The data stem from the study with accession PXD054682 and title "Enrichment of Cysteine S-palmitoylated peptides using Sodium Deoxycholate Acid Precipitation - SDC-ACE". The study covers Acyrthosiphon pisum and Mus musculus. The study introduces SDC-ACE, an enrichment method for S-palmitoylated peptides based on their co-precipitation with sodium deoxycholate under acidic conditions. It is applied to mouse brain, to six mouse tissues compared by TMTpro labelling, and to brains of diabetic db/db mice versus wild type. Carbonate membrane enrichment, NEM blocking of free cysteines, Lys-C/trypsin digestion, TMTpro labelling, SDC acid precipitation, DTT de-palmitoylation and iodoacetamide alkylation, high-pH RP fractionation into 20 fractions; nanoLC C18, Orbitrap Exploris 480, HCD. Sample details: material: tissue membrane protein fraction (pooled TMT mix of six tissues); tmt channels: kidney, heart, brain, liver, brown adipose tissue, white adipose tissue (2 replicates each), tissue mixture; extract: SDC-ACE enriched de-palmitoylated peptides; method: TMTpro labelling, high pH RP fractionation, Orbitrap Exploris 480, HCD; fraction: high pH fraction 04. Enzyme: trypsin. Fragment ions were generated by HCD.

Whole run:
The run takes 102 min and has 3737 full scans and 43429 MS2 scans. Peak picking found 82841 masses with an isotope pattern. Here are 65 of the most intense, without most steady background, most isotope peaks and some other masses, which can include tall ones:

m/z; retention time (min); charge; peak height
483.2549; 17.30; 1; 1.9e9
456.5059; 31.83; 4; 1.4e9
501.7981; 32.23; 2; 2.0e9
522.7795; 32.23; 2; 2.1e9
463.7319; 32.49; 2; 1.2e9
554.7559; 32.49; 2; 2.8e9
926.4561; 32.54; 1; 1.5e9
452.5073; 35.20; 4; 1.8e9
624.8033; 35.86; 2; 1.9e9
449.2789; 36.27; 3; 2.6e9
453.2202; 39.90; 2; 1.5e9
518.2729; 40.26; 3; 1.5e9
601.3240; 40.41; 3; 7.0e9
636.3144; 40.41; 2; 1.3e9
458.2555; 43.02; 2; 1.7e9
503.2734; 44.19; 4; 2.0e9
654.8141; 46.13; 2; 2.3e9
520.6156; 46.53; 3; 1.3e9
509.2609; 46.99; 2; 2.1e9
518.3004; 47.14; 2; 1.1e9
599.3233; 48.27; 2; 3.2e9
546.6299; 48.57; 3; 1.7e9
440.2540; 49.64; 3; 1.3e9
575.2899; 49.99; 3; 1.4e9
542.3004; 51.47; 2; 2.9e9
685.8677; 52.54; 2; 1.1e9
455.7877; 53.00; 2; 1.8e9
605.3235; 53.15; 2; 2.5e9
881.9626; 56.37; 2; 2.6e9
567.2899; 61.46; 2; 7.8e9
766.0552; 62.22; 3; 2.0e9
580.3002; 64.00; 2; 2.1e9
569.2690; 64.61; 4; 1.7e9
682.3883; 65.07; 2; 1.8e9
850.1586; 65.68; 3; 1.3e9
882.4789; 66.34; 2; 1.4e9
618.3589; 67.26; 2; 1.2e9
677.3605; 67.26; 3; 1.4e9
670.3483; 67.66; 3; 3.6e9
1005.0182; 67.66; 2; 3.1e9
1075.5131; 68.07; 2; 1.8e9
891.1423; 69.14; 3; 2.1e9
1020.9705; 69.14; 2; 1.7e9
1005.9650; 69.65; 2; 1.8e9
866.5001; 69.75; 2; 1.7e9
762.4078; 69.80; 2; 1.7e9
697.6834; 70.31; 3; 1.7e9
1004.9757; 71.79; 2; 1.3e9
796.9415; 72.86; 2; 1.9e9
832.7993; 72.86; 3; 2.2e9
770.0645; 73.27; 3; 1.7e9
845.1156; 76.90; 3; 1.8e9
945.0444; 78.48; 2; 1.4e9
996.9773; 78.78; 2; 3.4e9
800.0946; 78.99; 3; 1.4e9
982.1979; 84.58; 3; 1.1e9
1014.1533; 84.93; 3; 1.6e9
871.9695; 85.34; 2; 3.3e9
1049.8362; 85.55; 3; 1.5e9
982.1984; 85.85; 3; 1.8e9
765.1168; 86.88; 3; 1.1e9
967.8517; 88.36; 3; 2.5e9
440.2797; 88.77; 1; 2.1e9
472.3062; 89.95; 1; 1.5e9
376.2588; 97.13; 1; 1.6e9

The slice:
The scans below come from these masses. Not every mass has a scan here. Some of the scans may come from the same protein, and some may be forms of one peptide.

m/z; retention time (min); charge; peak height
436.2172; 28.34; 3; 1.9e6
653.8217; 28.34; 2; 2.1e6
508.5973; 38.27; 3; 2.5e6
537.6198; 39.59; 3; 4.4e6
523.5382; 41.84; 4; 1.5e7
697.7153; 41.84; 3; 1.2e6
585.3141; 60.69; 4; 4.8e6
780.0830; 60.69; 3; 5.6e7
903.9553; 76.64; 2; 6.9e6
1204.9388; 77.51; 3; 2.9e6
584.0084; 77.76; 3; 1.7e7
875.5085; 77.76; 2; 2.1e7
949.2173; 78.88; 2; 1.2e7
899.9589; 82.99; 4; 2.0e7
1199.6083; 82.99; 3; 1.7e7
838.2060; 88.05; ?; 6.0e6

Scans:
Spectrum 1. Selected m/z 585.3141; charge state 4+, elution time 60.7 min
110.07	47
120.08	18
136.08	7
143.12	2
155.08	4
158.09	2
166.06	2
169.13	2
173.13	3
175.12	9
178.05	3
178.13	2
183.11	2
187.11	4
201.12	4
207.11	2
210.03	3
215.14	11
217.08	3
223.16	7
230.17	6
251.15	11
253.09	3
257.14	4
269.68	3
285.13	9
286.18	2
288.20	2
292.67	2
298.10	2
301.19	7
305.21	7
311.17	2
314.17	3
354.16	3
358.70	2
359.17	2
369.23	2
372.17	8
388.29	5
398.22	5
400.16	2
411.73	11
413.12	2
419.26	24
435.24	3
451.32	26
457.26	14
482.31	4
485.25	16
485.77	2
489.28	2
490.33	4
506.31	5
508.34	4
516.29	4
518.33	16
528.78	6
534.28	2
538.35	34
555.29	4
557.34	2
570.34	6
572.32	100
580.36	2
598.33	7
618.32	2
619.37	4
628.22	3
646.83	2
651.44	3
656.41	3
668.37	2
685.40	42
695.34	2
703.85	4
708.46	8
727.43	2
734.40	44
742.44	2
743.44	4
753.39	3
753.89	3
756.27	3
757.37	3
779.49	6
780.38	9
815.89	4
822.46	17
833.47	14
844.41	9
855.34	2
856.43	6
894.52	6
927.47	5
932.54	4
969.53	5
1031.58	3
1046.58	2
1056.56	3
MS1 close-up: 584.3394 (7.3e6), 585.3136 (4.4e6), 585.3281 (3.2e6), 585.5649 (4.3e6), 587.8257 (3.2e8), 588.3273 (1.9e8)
Proposed peptide: (tmtpro)-NVTDVVNTC(cam)HDAGISK(tmtpro)
Conf.: almost certain, 99%
Protein: RNA-splicing ligase RtcB homolog (Rtcb, Q99LF4)
Explained peaks: 110.07 = immonium H, 269.68 = y2++, 305.21 = tag ion, 314.17 = int(DVV), 413.12 = int(C(cam)HD), 419.26 = b1, 451.32 = y1, 490.33 = a2, 516.29 = y7++, 518.33 = b2, 538.35 = y2, 619.37 = b3, 646.83 = y9++, 651.44 = y3, 695.34 = y10-NH3++, 703.85 = y10++, 708.46 = y4, 734.40 = b4, 753.39 = y11++, 753.89 = y11++ iso1, 779.49 = y5, 780.38 = b11++, 815.89 = b12++, 833.47 = b5, 844.41 = b13++, 894.52 = y6, 932.54 = b6, 1031.58 = y7, 1046.58 = b7

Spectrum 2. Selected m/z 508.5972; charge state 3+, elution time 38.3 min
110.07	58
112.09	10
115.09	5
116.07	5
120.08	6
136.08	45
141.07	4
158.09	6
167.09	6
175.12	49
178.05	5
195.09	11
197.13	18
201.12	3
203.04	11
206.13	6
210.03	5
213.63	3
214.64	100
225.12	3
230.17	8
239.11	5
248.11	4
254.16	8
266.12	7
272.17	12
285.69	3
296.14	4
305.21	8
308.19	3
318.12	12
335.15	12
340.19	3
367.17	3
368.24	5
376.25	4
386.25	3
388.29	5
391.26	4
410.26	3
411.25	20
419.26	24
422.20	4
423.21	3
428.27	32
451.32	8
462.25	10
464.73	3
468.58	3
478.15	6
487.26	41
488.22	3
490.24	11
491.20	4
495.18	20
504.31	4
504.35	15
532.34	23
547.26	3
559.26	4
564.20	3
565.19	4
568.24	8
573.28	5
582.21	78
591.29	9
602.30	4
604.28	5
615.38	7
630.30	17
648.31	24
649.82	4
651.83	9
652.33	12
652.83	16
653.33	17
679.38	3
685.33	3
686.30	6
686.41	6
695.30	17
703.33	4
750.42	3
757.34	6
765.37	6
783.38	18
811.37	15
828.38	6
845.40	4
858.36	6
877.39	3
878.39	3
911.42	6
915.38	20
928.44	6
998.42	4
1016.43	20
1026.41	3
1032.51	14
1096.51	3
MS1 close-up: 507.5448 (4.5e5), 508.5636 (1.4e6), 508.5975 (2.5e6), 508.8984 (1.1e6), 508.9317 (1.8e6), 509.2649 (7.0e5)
Proposed peptide: (tmtpro)-NIM(ox)AAC(cam)DPRR
Conf.: almost certain, 99%
Protein: Tubulin beta-1 chain (Tubb1, A2AQ07)
Explained peaks: 112.09 = immonium R-NH3, 158.09 = y1-NH3, 175.12 = y1, 206.13 = y3-NH3++, 214.64 = y3++, 305.21 = tag ion, 391.26 = a1, 410.26 = y3-H2O, 411.25 = y3-NH3, 419.26 = b1, 423.21 = y7++, 428.27 = y3, 487.26 = p-CH4SO+++, 504.35 = a2, 532.34 = b2, 615.38 = b3-CH4SO, 679.38 = b3, 686.30 = y5-NH3, 686.41 = b4-CH4SO, 703.33 = y5, 750.42 = b4, 757.34 = y6-NH3, 828.38 = y7-NH3, 845.40 = y7, 928.44 = y8-CH4SO, 1032.51 = b7-CH4SO, 1096.51 = b7

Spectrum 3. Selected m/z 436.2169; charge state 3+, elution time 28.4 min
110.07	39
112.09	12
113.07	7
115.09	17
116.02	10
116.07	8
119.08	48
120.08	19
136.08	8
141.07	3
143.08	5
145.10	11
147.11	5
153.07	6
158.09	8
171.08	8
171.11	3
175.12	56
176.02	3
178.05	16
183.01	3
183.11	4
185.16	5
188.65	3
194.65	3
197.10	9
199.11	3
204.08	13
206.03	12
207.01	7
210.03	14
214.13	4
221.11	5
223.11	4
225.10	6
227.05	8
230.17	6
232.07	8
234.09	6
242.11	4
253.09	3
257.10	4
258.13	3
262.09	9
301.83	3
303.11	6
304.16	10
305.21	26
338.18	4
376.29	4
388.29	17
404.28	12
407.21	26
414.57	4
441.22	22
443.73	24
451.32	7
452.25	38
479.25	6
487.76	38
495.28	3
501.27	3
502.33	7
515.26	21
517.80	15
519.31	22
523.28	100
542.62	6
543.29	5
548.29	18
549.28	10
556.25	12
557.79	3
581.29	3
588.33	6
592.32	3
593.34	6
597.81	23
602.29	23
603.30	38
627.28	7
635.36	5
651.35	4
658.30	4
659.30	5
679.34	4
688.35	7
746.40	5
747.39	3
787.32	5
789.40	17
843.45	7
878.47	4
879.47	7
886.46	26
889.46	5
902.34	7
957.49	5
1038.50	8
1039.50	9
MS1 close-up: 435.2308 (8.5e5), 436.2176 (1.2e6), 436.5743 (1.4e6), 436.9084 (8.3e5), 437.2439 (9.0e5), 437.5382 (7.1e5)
Proposed peptide: TC(cam)AAPTRITC(cam)R
Conf.: almost certain, 99%
Protein: Ankyrin-1 (Ank1, Q02357)
Explained peaks: 112.09 = immonium R-NH3, 158.09 = y1-NH3, 175.12 = y1, 234.09 = a2, 262.09 = b2, 303.11 = int(C(cam)AA), 443.73 = y7-NH3++, 452.25 = y7++, 479.25 = y8-NH3++, 487.76 = y8++, 523.28 = y9++, 549.28 = y4, 603.30 = y10++, 688.35 = y5-NH3, 789.40 = y6-NH3, 886.46 = y7-NH3, 957.49 = y8-NH3

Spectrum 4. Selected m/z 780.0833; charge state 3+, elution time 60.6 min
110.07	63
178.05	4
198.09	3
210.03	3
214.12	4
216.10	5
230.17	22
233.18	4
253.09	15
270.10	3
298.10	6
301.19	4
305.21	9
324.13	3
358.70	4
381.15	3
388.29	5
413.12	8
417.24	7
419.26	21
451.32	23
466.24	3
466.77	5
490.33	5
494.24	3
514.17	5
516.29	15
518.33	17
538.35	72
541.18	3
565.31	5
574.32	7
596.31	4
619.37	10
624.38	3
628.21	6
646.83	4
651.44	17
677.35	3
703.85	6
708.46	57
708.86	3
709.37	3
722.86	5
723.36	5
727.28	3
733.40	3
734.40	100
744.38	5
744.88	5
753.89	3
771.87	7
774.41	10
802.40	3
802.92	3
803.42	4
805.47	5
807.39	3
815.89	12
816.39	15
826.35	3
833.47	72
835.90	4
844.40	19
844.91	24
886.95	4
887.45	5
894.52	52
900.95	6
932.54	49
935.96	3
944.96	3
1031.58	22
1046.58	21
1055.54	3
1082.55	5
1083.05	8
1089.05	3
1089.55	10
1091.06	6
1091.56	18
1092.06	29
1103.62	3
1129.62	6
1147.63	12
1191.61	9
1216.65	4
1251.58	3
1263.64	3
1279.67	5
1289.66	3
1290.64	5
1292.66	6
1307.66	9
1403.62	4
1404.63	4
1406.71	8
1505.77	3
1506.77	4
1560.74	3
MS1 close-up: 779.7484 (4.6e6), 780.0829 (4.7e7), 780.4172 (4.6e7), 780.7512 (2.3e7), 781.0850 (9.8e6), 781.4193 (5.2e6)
Same neutral mass as scan 1, in a different charge state and at about the same time. The peaks in common include scan 1's y2, y3, y4, y6, y7, y7++, y9++ and y10++.
Proposed peptide: (tmtpro)-NVTDVVNTC(cam)HDAGISK(tmtpro)
Conf.: almost certain, 99%
Protein: RNA-splicing ligase RtcB homolog (Rtcb, Q99LF4)
Explained peaks: 110.07 = immonium H, 198.09 = int(NT-H2O), 214.12 = int(VN), 216.10 = int(NT), 253.09 = int(HD), 270.10 = int(C(cam)H-CO), 298.10 = int(C(cam)H), 305.21 = tag ion, 324.13 = int(HDA), 381.15 = int(HDAG), 413.12 = int(C(cam)HD), 419.26 = b1, 451.32 = y1, 490.33 = a2, 514.17 = int(TC(cam)HD), 516.29 = y7++, 518.33 = b2, 538.35 = y2, 596.31 = y8++, 619.37 = b3, 646.83 = y9++, 651.44 = y3, 703.85 = y10++, 708.46 = y4, 722.86 = b10++, 723.36 = b10++ iso1, 734.40 = b4, 744.38 = y11-H2O++, 744.88 = y11-H2O++ iso1, 771.87 = b11-NH3++, 774.41 = p-NH3+++, 802.92 = y12++, 803.42 = y12++ iso1, 805.47 = a5, 807.39 = b12-NH3++, 815.89 = b12++, 816.39 = b12++ iso1, 833.47 = b5, 835.90 = b13-NH3++, 844.40 = b13++, 844.91 = b13++ iso1, 894.52 = y6, 900.95 = b14++, 932.54 = b6, 935.96 = b15-NH3++, 1031.58 = y7, 1046.58 = b7, 1129.62 = b8-H2O, 1147.63 = b8, 1191.61 = y8, 1279.67 = a9, 1289.66 = b9-H2O, 1292.66 = y9, 1307.66 = b9, 1406.71 = y10, 1505.77 = y11, 1506.77 = y11 iso1

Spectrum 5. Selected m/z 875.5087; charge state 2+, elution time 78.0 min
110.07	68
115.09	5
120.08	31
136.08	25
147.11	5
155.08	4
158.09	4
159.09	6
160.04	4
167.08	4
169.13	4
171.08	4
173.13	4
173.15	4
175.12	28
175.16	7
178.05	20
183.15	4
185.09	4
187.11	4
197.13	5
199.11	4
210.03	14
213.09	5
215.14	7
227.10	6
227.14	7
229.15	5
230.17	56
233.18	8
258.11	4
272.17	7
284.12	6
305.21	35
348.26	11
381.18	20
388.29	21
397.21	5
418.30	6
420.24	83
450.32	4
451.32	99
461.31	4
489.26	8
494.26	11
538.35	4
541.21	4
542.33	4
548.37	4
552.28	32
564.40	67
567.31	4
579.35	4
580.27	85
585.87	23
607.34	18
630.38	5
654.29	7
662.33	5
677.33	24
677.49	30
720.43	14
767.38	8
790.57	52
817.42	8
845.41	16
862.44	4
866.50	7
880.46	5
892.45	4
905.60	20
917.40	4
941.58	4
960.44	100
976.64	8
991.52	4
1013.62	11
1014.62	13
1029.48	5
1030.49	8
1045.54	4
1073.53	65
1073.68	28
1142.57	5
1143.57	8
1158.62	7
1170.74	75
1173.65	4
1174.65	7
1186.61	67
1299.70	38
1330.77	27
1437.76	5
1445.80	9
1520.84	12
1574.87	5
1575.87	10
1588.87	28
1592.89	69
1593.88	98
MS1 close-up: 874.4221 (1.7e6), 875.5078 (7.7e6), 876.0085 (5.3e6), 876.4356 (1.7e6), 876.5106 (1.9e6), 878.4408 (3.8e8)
Proposed peptide: (tmtpro)-DC(cam)PPADLIIK(tmtpro)
Conf.: almost certain, 99%
Protein: Glutathione S-transferase theta-1 (Gstt1, Q64471)
Explained peaks: 284.12 = int(PAD), 305.21 = tag ion, 381.18 = int(PPAD), 397.21 = int(PADL), 420.24 = b1, 451.32 = y1, 494.26 = int(PPADL), 552.28 = a2, 564.40 = y2, 580.27 = b2, 585.87 = y8++, 607.34 = int(PPADLI), 677.33 = b3, 677.49 = y3, 790.57 = y4, 817.42 = a5, 845.41 = b5, 866.50 = p-H2O++, 905.60 = y5, 960.44 = b6, 976.64 = y6, 1045.54 = a7, 1073.53 = b7, 1073.68 = y7, 1158.62 = a8, 1170.74 = y8, 1186.61 = b8, 1299.70 = b9, 1330.77 = y9

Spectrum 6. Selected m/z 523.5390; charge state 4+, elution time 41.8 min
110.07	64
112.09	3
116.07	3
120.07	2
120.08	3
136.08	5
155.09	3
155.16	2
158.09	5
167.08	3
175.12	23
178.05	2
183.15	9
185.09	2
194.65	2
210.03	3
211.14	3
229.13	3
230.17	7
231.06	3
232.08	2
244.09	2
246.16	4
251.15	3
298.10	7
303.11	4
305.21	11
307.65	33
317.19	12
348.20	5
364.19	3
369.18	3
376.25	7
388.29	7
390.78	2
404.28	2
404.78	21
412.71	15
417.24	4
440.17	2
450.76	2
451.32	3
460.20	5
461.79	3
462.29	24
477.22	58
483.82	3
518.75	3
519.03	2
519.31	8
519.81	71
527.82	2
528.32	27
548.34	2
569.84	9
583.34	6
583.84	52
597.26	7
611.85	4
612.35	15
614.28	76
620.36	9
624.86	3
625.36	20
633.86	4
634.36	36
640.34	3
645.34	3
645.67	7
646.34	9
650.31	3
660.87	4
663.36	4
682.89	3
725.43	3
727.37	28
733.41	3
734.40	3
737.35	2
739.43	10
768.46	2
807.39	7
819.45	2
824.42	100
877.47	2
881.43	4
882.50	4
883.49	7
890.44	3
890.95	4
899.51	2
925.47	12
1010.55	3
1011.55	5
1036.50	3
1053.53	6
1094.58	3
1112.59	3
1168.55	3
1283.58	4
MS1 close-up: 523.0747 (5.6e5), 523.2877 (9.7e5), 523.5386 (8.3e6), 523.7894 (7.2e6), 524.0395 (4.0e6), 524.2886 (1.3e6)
Proposed peptide: (tmtpro)-AK(tmtpro)DDQTPLHC(cam)AAR
Conf.: almost certain, 99%
Protein: Ankyrin-1 (Ank1, Q02357)
Explained peaks: 110.07 = immonium H, 112.09 = immonium R-NH3, 158.09 = y1-NH3, 175.12 = y1, 183.15 = int(PL-CO), 211.14 = int(PL), 229.13 = y2-NH3, 231.06 = int(DD), 232.08 = int(C(cam)A), 244.09 = int(DQ), 246.16 = y2, 251.15 = int(LH), 298.10 = int(HC(cam)), 303.11 = int(C(cam)AA), 305.21 = tag ion, 307.65 = y5++, 317.19 = y3, 348.20 = int(PLH), 364.19 = y6++, 376.25 = b1, 404.78 = b2++, 412.71 = y7++, 440.17 = int(HC(cam)AA), 460.20 = y4-NH3, 462.29 = b3++, 477.22 = y4, 518.75 = y9-NH3++, 519.03 = p-H2O++++, 519.81 = b4++, 548.34 = int(K(tmtpro)D), 583.84 = b5++, 597.26 = y5-NH3, 614.28 = y5, 625.36 = b6-H2O++, 634.36 = b6++, 650.31 = int(PLHC(cam)AA), 663.36 = int(K(tmtpro)DD), 682.89 = b7++, 727.37 = y6, 739.43 = b8++, 807.39 = y7-NH3, 824.42 = y7, 925.47 = y8, 1036.50 = y9-NH3, 1053.53 = y9, 1168.55 = y10, 1283.58 = y11

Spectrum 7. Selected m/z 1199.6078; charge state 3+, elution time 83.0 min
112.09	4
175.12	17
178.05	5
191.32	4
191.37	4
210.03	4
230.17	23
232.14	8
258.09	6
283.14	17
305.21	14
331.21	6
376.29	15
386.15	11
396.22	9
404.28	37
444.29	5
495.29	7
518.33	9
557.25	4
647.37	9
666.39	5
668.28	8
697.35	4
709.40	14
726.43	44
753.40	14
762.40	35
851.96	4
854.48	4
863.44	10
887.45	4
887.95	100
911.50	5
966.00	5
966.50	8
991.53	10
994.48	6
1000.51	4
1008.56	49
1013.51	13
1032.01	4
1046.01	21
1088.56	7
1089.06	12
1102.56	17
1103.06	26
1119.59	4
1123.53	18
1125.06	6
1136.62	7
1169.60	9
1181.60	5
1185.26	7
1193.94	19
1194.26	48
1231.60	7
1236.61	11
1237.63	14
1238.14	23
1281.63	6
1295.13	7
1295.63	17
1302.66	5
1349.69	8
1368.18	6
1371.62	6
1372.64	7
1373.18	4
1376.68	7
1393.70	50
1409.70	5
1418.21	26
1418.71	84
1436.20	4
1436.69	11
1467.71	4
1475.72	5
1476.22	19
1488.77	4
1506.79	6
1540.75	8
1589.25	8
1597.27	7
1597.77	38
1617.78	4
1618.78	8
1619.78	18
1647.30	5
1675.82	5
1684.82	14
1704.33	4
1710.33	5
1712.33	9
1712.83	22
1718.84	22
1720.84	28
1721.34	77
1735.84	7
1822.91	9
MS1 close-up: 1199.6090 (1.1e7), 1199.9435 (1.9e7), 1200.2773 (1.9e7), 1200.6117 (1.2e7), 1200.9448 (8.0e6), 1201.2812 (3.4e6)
Proposed peptide: (tmtpro)-VNEDTMELIRGPDGVC(cam)IPC(cam)QPGQPGQLVGR
Conf.: almost certain, 99%
Protein: Long-chain fatty acid transport protein 4 (Slc27a4, Q91VE0)
Explained peaks: 112.09 = immonium R-NH3, 175.12 = y1, 232.14 = y2, 258.09 = int(PC(cam)), 283.14 = int(QPG), 305.21 = tag ion, 331.21 = y3, 376.29 = a1, 386.15 = int(PC(cam)Q), 396.22 = int(PGQL), 404.28 = b1, 444.29 = y4, 495.29 = int(PGQLV), 518.33 = b2, 647.37 = b3, 668.28 = int(PC(cam)QPGQ), 697.35 = y13++, 709.40 = y7-NH3, 726.43 = y7, 753.40 = b10++, 762.40 = b4, 854.48 = y8, 863.44 = b5, 887.95 = b13++, 911.50 = y9, 966.00 = b15++, 966.50 = b15++ iso1, 991.53 = y10-NH3, 994.48 = b6, 1008.56 = y10, 1046.01 = b16++, 1102.56 = b17++, 1103.06 = b17++ iso1, 1119.59 = y11-NH3, 1123.53 = b7, 1136.62 = y11, 1193.94 = p-NH3+++, 1194.26 = p-NH3+++ iso1, 1236.61 = b8, 1237.63 = y23++, 1238.14 = y23++ iso1, 1295.13 = b20++, 1295.63 = b20++ iso1, 1349.69 = b9, 1376.68 = y13-NH3, 1393.70 = y13, 1409.70 = y26-NH3++, 1418.21 = y26++, 1418.71 = y26++ iso1, 1436.20 = b23++, 1436.69 = b23++ iso1, 1475.72 = y27++, 1488.77 = b10-NH3, 1506.79 = y14, 1597.27 = y29++, 1822.91 = y17

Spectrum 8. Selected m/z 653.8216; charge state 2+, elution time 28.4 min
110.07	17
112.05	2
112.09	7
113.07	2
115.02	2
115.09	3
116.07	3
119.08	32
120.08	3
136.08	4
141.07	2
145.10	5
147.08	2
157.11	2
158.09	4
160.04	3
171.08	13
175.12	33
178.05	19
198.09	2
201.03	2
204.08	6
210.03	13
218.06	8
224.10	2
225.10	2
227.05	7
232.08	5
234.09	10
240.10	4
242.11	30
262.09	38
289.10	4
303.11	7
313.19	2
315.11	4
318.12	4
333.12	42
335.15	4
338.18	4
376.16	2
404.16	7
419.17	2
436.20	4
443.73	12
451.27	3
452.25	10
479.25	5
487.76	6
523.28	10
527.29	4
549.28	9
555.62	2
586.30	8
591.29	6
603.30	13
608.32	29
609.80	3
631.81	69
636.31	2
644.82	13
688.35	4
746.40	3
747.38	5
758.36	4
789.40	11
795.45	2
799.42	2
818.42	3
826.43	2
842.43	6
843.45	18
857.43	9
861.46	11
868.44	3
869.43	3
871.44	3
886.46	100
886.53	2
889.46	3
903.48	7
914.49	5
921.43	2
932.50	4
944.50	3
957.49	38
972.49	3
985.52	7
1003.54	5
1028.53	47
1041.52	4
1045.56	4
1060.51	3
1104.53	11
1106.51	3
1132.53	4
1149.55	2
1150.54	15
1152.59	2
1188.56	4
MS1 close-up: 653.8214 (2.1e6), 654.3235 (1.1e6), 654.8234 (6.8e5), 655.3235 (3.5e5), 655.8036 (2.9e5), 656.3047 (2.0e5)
The same neutral mass as scan 3, in a different charge state and at about the same time. Recurring here: scan 3's b2, y1, y4, y7++, y8++, y9++ and y10++.
Proposed peptide: TC(cam)AAPTRITC(cam)R
Conf.: almost certain, 99%
Protein: Ankyrin-1 (Ank1, Q02357)
Explained peaks: 112.09 = immonium R-NH3, 157.11 = y1-H2O, 158.09 = y1-NH3, 175.12 = y1, 204.08 = int(C(cam)A-CO), 232.08 = int(C(cam)A), 234.09 = a2, 262.09 = b2, 303.11 = int(C(cam)AA), 315.11 = b3-H2O, 318.12 = y2-NH3, 333.12 = b3, 335.15 = y2, 376.16 = a4, 404.16 = b4, 419.17 = y3-NH3, 436.20 = y3, 443.73 = y7-NH3++, 452.25 = y7++, 479.25 = y8-NH3++, 487.76 = y8++, 523.28 = y9++, 549.28 = y4, 603.30 = y10++, 644.82 = p-H2O++, 688.35 = y5-NH3, 758.36 = b7, 789.40 = y6-NH3, 843.45 = a8, 871.44 = b8, 886.46 = y7-NH3, 903.48 = y7, 944.50 = a9, 957.49 = y8-NH3, 972.49 = b9, 1028.53 = y9-NH3, 1045.56 = y9, 1104.53 = a10, 1132.53 = b10, 1188.56 = y10-NH3

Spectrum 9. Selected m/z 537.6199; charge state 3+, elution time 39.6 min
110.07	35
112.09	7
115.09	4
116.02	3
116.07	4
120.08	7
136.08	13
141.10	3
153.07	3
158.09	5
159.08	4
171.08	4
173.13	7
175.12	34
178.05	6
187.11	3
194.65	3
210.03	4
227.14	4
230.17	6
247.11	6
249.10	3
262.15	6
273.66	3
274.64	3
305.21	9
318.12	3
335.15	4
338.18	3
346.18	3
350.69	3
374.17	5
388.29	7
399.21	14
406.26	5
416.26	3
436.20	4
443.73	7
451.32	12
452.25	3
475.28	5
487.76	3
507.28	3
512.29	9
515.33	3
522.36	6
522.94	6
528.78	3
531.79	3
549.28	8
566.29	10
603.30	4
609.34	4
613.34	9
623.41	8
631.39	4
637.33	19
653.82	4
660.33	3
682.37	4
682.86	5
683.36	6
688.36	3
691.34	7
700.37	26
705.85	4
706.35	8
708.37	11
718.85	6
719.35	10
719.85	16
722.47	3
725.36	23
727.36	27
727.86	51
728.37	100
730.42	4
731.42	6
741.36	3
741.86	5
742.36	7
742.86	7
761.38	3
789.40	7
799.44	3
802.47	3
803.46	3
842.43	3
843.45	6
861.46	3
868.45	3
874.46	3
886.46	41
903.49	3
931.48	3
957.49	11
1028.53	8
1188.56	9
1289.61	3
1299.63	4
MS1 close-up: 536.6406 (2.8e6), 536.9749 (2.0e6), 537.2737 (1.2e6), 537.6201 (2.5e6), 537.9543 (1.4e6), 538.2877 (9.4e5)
Relative to scan 3, this peptide measures about 304.21 Da heavier. Shared peaks include that scan's y1, y4, y7++, y8++ and y10++. Shifted by that mass: scan 3's b2 to 566.29.
Proposed peptide: (tmtpro)-TC(cam)AAPTRITC(cam)R
Conf.: almost certain, 99%
Protein: Ankyrin-1 (Ank1, Q02357)
Explained peaks: 112.09 = immonium R-NH3, 158.09 = y1-NH3, 175.12 = y1, 305.21 = tag ion, 318.12 = y2-NH3, 335.15 = y2, 406.26 = b1, 436.20 = y3, 443.73 = y7-NH3++, 452.25 = y7++, 487.76 = y8++, 531.79 = b7++, 549.28 = y4, 566.29 = b2, 603.30 = y10++, 609.34 = a3, 637.33 = b3, 688.36 = y5-NH3, 708.37 = b4, 789.40 = y6-NH3, 886.46 = y7-NH3, 903.49 = y7, 957.49 = y8-NH3, 1028.53 = y9-NH3, 1188.56 = y10-NH3

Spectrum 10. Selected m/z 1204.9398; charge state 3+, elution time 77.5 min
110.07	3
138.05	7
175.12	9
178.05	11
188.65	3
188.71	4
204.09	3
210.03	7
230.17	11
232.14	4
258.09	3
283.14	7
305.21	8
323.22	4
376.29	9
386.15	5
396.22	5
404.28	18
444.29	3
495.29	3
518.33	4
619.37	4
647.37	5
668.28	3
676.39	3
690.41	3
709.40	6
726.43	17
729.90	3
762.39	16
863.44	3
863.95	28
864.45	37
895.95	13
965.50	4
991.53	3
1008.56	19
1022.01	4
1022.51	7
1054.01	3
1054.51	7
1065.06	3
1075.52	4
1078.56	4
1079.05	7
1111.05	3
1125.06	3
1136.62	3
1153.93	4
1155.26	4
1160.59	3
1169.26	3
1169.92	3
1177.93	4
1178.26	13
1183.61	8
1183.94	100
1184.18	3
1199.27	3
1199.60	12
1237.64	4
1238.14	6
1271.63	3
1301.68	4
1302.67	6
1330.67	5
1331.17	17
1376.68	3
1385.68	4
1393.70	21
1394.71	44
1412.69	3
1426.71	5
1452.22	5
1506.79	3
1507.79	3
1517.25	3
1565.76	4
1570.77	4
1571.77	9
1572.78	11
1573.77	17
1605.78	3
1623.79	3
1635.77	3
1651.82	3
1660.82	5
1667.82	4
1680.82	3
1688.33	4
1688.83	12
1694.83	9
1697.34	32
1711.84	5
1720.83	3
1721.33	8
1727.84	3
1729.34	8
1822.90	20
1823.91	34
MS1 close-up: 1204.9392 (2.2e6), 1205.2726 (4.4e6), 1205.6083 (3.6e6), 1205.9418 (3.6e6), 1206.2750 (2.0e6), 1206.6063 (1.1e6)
Compared with scan 7, the neutral mass is about 16.00 Da heavier. Shared peaks include scan 7's y4, y7, y10, y11, y13, y14, y17 and y23++. Moved by the same mass, divided by the ion's charge: that scan's b13++ to 895.95, b16++ to 1054.01.
Proposed peptide: (tmtpro)-VNEDTM(ox)ELIRGPDGVC(cam)IPC(cam)QPGQPGQLVGR
Conf.: almost certain, 99%
Protein: Long-chain fatty acid transport protein 4 (Slc27a4, Q91VE0)
Explained peaks: 175.12 = y1, 232.14 = y2, 283.14 = int(QPG), 305.21 = tag ion, 376.29 = a1, 386.15 = int(PC(cam)Q), 396.22 = int(PGQL), 404.28 = b1, 444.29 = y4, 495.29 = int(PGQLV), 518.33 = b2, 619.37 = a3, 647.37 = b3, 668.28 = int(PC(cam)QPGQ), 709.40 = y7-NH3, 726.43 = y7, 762.39 = b4, 863.44 = b5, 895.95 = b13++, 991.53 = y10-NH3, 1008.56 = y10, 1054.01 = b16++, 1054.51 = b16++ iso1, 1075.52 = b7-CH4SO, 1136.62 = y11, 1183.61 = p-CH4SO+++, 1199.27 = p-NH3+++, 1199.60 = p-NH3+++ iso1, 1237.64 = y23++, 1238.14 = y23++ iso1, 1376.68 = y13-NH3, 1393.70 = y13, 1506.79 = y14, 1507.79 = y14 iso1, 1822.90 = y17, 1823.91 = y17 iso1

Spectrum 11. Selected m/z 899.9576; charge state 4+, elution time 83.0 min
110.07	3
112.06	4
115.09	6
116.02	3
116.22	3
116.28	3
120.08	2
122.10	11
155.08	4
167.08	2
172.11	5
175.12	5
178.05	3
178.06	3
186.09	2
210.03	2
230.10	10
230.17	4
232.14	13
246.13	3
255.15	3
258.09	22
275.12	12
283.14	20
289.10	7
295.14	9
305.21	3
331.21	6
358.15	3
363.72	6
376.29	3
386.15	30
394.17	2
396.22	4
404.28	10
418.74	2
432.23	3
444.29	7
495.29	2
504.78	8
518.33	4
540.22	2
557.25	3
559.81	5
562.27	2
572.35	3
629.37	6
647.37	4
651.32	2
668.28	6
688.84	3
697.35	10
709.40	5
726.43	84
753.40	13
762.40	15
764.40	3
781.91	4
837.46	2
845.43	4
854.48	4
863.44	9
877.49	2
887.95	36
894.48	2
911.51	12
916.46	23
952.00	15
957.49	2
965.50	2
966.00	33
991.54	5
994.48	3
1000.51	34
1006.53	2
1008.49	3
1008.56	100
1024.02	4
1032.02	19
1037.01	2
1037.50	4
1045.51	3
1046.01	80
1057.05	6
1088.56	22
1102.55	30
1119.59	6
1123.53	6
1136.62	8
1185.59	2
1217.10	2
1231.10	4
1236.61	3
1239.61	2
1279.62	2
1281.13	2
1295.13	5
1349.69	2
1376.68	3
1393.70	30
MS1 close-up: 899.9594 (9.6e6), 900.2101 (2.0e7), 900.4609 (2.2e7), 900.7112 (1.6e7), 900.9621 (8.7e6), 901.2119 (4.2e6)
The same neutral mass as scan 7, at another charge and at about the same time. Shared peaks include that scan's y4, y7, y8, y9, y10, y11, y13 and y13++.
Proposed peptide: (tmtpro)-VNEDTMELIRGPDGVC(cam)IPC(cam)QPGQPGQLVGR
Conf.: almost certain, 99%
Protein: Long-chain fatty acid transport protein 4 (Slc27a4, Q91VE0)
Explained peaks: 155.08 = int(GP), 175.12 = y1, 186.09 = int(GQ), 230.10 = int(PC(cam)-CO), 232.14 = y2, 258.09 = int(PC(cam)), 283.14 = int(QPG), 289.10 = int(C(cam)Q), 305.21 = tag ion, 331.21 = y3, 363.72 = y7++, 376.29 = a1, 386.15 = int(PC(cam)Q), 396.22 = int(PGQL), 404.28 = b1, 444.29 = y4, 495.29 = int(PGQLV), 504.78 = y10++, 518.33 = b2, 540.22 = int(PC(cam)QPG), 572.35 = y5, 629.37 = y6, 647.37 = b3, 668.28 = int(PC(cam)QPGQ), 688.84 = y13-NH3++, 697.35 = y13++, 709.40 = y7-NH3, 726.43 = y7, 753.40 = b10++, 762.40 = b4, 781.91 = b11++, 837.46 = y8-NH3, 845.43 = b5-H2O, 854.48 = y8, 863.44 = b5, 887.95 = b13++, 894.48 = y9-NH3, 911.51 = y9, 916.46 = b14++, 957.49 = b15-NH3++, 966.00 = b15++, 991.54 = y10-NH3, 994.48 = b6, 1008.56 = y10, 1037.01 = b16-H2O++, 1037.50 = b16-NH3++, 1046.01 = b16++, 1102.55 = b17++, 1119.59 = y11-NH3, 1123.53 = b7, 1136.62 = y11, 1231.10 = b19++, 1236.61 = b8, 1279.62 = y12-NH3, 1295.13 = b20++, 1349.69 = b9, 1376.68 = y13-NH3, 1393.70 = y13

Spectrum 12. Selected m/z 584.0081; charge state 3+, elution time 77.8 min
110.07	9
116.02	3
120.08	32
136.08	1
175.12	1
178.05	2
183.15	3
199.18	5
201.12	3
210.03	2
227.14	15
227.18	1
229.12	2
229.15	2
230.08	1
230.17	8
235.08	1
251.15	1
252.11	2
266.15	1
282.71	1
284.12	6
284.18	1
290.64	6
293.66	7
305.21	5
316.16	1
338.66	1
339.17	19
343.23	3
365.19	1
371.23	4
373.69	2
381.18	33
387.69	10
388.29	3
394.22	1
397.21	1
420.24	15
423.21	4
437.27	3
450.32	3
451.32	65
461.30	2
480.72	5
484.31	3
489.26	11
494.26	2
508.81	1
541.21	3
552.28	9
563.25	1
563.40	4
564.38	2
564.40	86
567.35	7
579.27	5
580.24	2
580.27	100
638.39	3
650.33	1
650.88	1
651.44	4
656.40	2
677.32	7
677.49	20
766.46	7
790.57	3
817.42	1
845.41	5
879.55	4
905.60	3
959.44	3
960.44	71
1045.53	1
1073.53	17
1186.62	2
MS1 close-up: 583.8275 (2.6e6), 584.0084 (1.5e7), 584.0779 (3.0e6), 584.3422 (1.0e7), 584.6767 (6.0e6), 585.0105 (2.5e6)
Same neutral mass as scan 5, at another charge and at about the same time. Recurring here: scan 5's b6, b7, b8, y1, y2, y3, y4 and y5.
Proposed peptide: (tmtpro)-DC(cam)PPADLIIK(tmtpro)
Conf.: almost certain, 99%
Protein: Glutathione S-transferase theta-1 (Gstt1, Q64471)
Explained peaks: 199.18 = int(LI-CO), 201.12 = int(DL-CO), 227.18 = int(LI), 229.12 = int(DL), 266.15 = int(PPA), 282.71 = y2++, 284.12 = int(PAD), 305.21 = tag ion, 381.18 = int(PPAD), 397.21 = int(PADL), 420.24 = b1, 451.32 = y1, 494.26 = int(PPADL), 552.28 = a2, 564.40 = y2, 580.27 = b2, 677.32 = b3, 677.49 = y3, 790.57 = y4, 817.42 = a5, 845.41 = b5, 905.60 = y5, 960.44 = b6, 1045.53 = a7, 1073.53 = b7, 1186.62 = b8

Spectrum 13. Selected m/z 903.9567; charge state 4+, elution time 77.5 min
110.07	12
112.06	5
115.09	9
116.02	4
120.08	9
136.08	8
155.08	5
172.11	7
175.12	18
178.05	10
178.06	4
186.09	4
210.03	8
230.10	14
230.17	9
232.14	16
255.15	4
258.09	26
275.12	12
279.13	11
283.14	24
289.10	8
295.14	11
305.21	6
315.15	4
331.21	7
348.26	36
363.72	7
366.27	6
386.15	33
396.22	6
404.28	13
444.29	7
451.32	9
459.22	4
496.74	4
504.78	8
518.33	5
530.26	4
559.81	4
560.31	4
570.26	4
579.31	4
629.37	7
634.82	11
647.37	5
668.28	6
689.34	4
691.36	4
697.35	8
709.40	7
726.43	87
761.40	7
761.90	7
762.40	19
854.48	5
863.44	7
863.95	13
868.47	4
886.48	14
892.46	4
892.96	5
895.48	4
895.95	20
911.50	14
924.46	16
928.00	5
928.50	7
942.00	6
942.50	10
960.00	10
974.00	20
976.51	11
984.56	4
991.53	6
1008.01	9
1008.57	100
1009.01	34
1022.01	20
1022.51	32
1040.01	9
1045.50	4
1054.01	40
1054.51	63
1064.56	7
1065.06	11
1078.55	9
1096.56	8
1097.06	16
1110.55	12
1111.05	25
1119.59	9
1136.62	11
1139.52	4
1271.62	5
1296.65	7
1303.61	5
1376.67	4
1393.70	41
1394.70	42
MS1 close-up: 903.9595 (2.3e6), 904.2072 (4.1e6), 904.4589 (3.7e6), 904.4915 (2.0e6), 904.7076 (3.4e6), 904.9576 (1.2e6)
The same neutral mass as scan 10, at another charge and at about the same time. The peaks in common include scan 10's b16++, y1, y2, y4, y7, y10, y11 and y13.
Proposed peptide: (tmtpro)-VNEDTM(ox)ELIRGPDGVC(cam)IPC(cam)QPGQPGQLVGR
Conf.: almost certain, 99%
Protein: Long-chain fatty acid transport protein 4 (Slc27a4, Q91VE0)
Explained peaks: 155.08 = int(GP), 175.12 = y1, 186.09 = int(GQ), 230.10 = int(PC(cam)-CO), 232.14 = y2, 258.09 = int(PC(cam)), 283.14 = int(QPG), 289.10 = int(C(cam)Q), 305.21 = tag ion, 331.21 = y3, 363.72 = y7++, 386.15 = int(PC(cam)Q), 396.22 = int(PGQL), 404.28 = b1, 444.29 = y4, 504.78 = y10++, 518.33 = b2, 629.37 = y6, 647.37 = b3, 668.28 = int(PC(cam)QPGQ), 697.35 = y13++, 709.40 = y7-NH3, 726.43 = y7, 761.40 = b10++, 761.90 = b10++ iso1, 762.40 = b4, 854.48 = y8, 863.44 = b5, 895.95 = b13++, 911.50 = y9, 924.46 = b14++, 974.00 = b15++, 991.53 = y10-NH3, 1008.57 = y10, 1045.50 = b16-NH3++, 1054.01 = b16++, 1054.51 = b16++ iso1, 1110.55 = b17++, 1111.05 = b17++ iso1, 1119.59 = y11-NH3, 1136.62 = y11, 1139.52 = b7, 1296.65 = y12, 1376.67 = y13-NH3, 1393.70 = y13, 1394.70 = y13 iso1

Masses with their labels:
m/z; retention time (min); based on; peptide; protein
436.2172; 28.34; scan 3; TC(cam)AAPTRITC(cam)R; Ank1
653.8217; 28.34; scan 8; TC(cam)AAPTRITC(cam)R; Ank1
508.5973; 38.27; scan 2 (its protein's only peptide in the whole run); (tmtpro)-NIM(ox)AAC(cam)DPRR; Tubb1 (rests on one peptide)
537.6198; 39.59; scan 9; (tmtpro)-TC(cam)AAPTRITC(cam)R; Ank1
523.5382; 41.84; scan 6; (tmtpro)-AK(tmtpro)DDQTPLHC(cam)AAR; Ank1
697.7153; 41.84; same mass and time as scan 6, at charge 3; (tmtpro)-AK(tmtpro)DDQTPLHC(cam)AAR; Ank1
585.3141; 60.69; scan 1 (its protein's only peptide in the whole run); (tmtpro)-NVTDVVNTC(cam)HDAGISK(tmtpro); Rtcb (rests on one peptide)
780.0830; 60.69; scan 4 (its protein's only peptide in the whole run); (tmtpro)-NVTDVVNTC(cam)HDAGISK(tmtpro); Rtcb (rests on one peptide)
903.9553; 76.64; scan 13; (tmtpro)-VNEDTM(ox)ELIRGPDGVC(cam)IPC(cam)QPGQPGQLVGR; Slc27a4
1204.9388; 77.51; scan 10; (tmtpro)-VNEDTM(ox)ELIRGPDGVC(cam)IPC(cam)QPGQPGQLVGR; Slc27a4
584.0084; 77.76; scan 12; (tmtpro)-DC(cam)PPADLIIK(tmtpro); Gstt1
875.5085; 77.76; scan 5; (tmtpro)-DC(cam)PPADLIIK(tmtpro); Gstt1
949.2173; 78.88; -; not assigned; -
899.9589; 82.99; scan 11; (tmtpro)-VNEDTMELIRGPDGVC(cam)IPC(cam)QPGQPGQLVGR; Slc27a4
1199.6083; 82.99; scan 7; (tmtpro)-VNEDTMELIRGPDGVC(cam)IPC(cam)QPGQPGQLVGR; Slc27a4
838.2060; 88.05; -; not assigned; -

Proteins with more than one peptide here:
- Scans 3, 6, 8 and 9: 2 peptides of Ankyrin-1 (Ank1, Q02357). These scans cover residues 463-475 and 938-948 of its 1862 residues.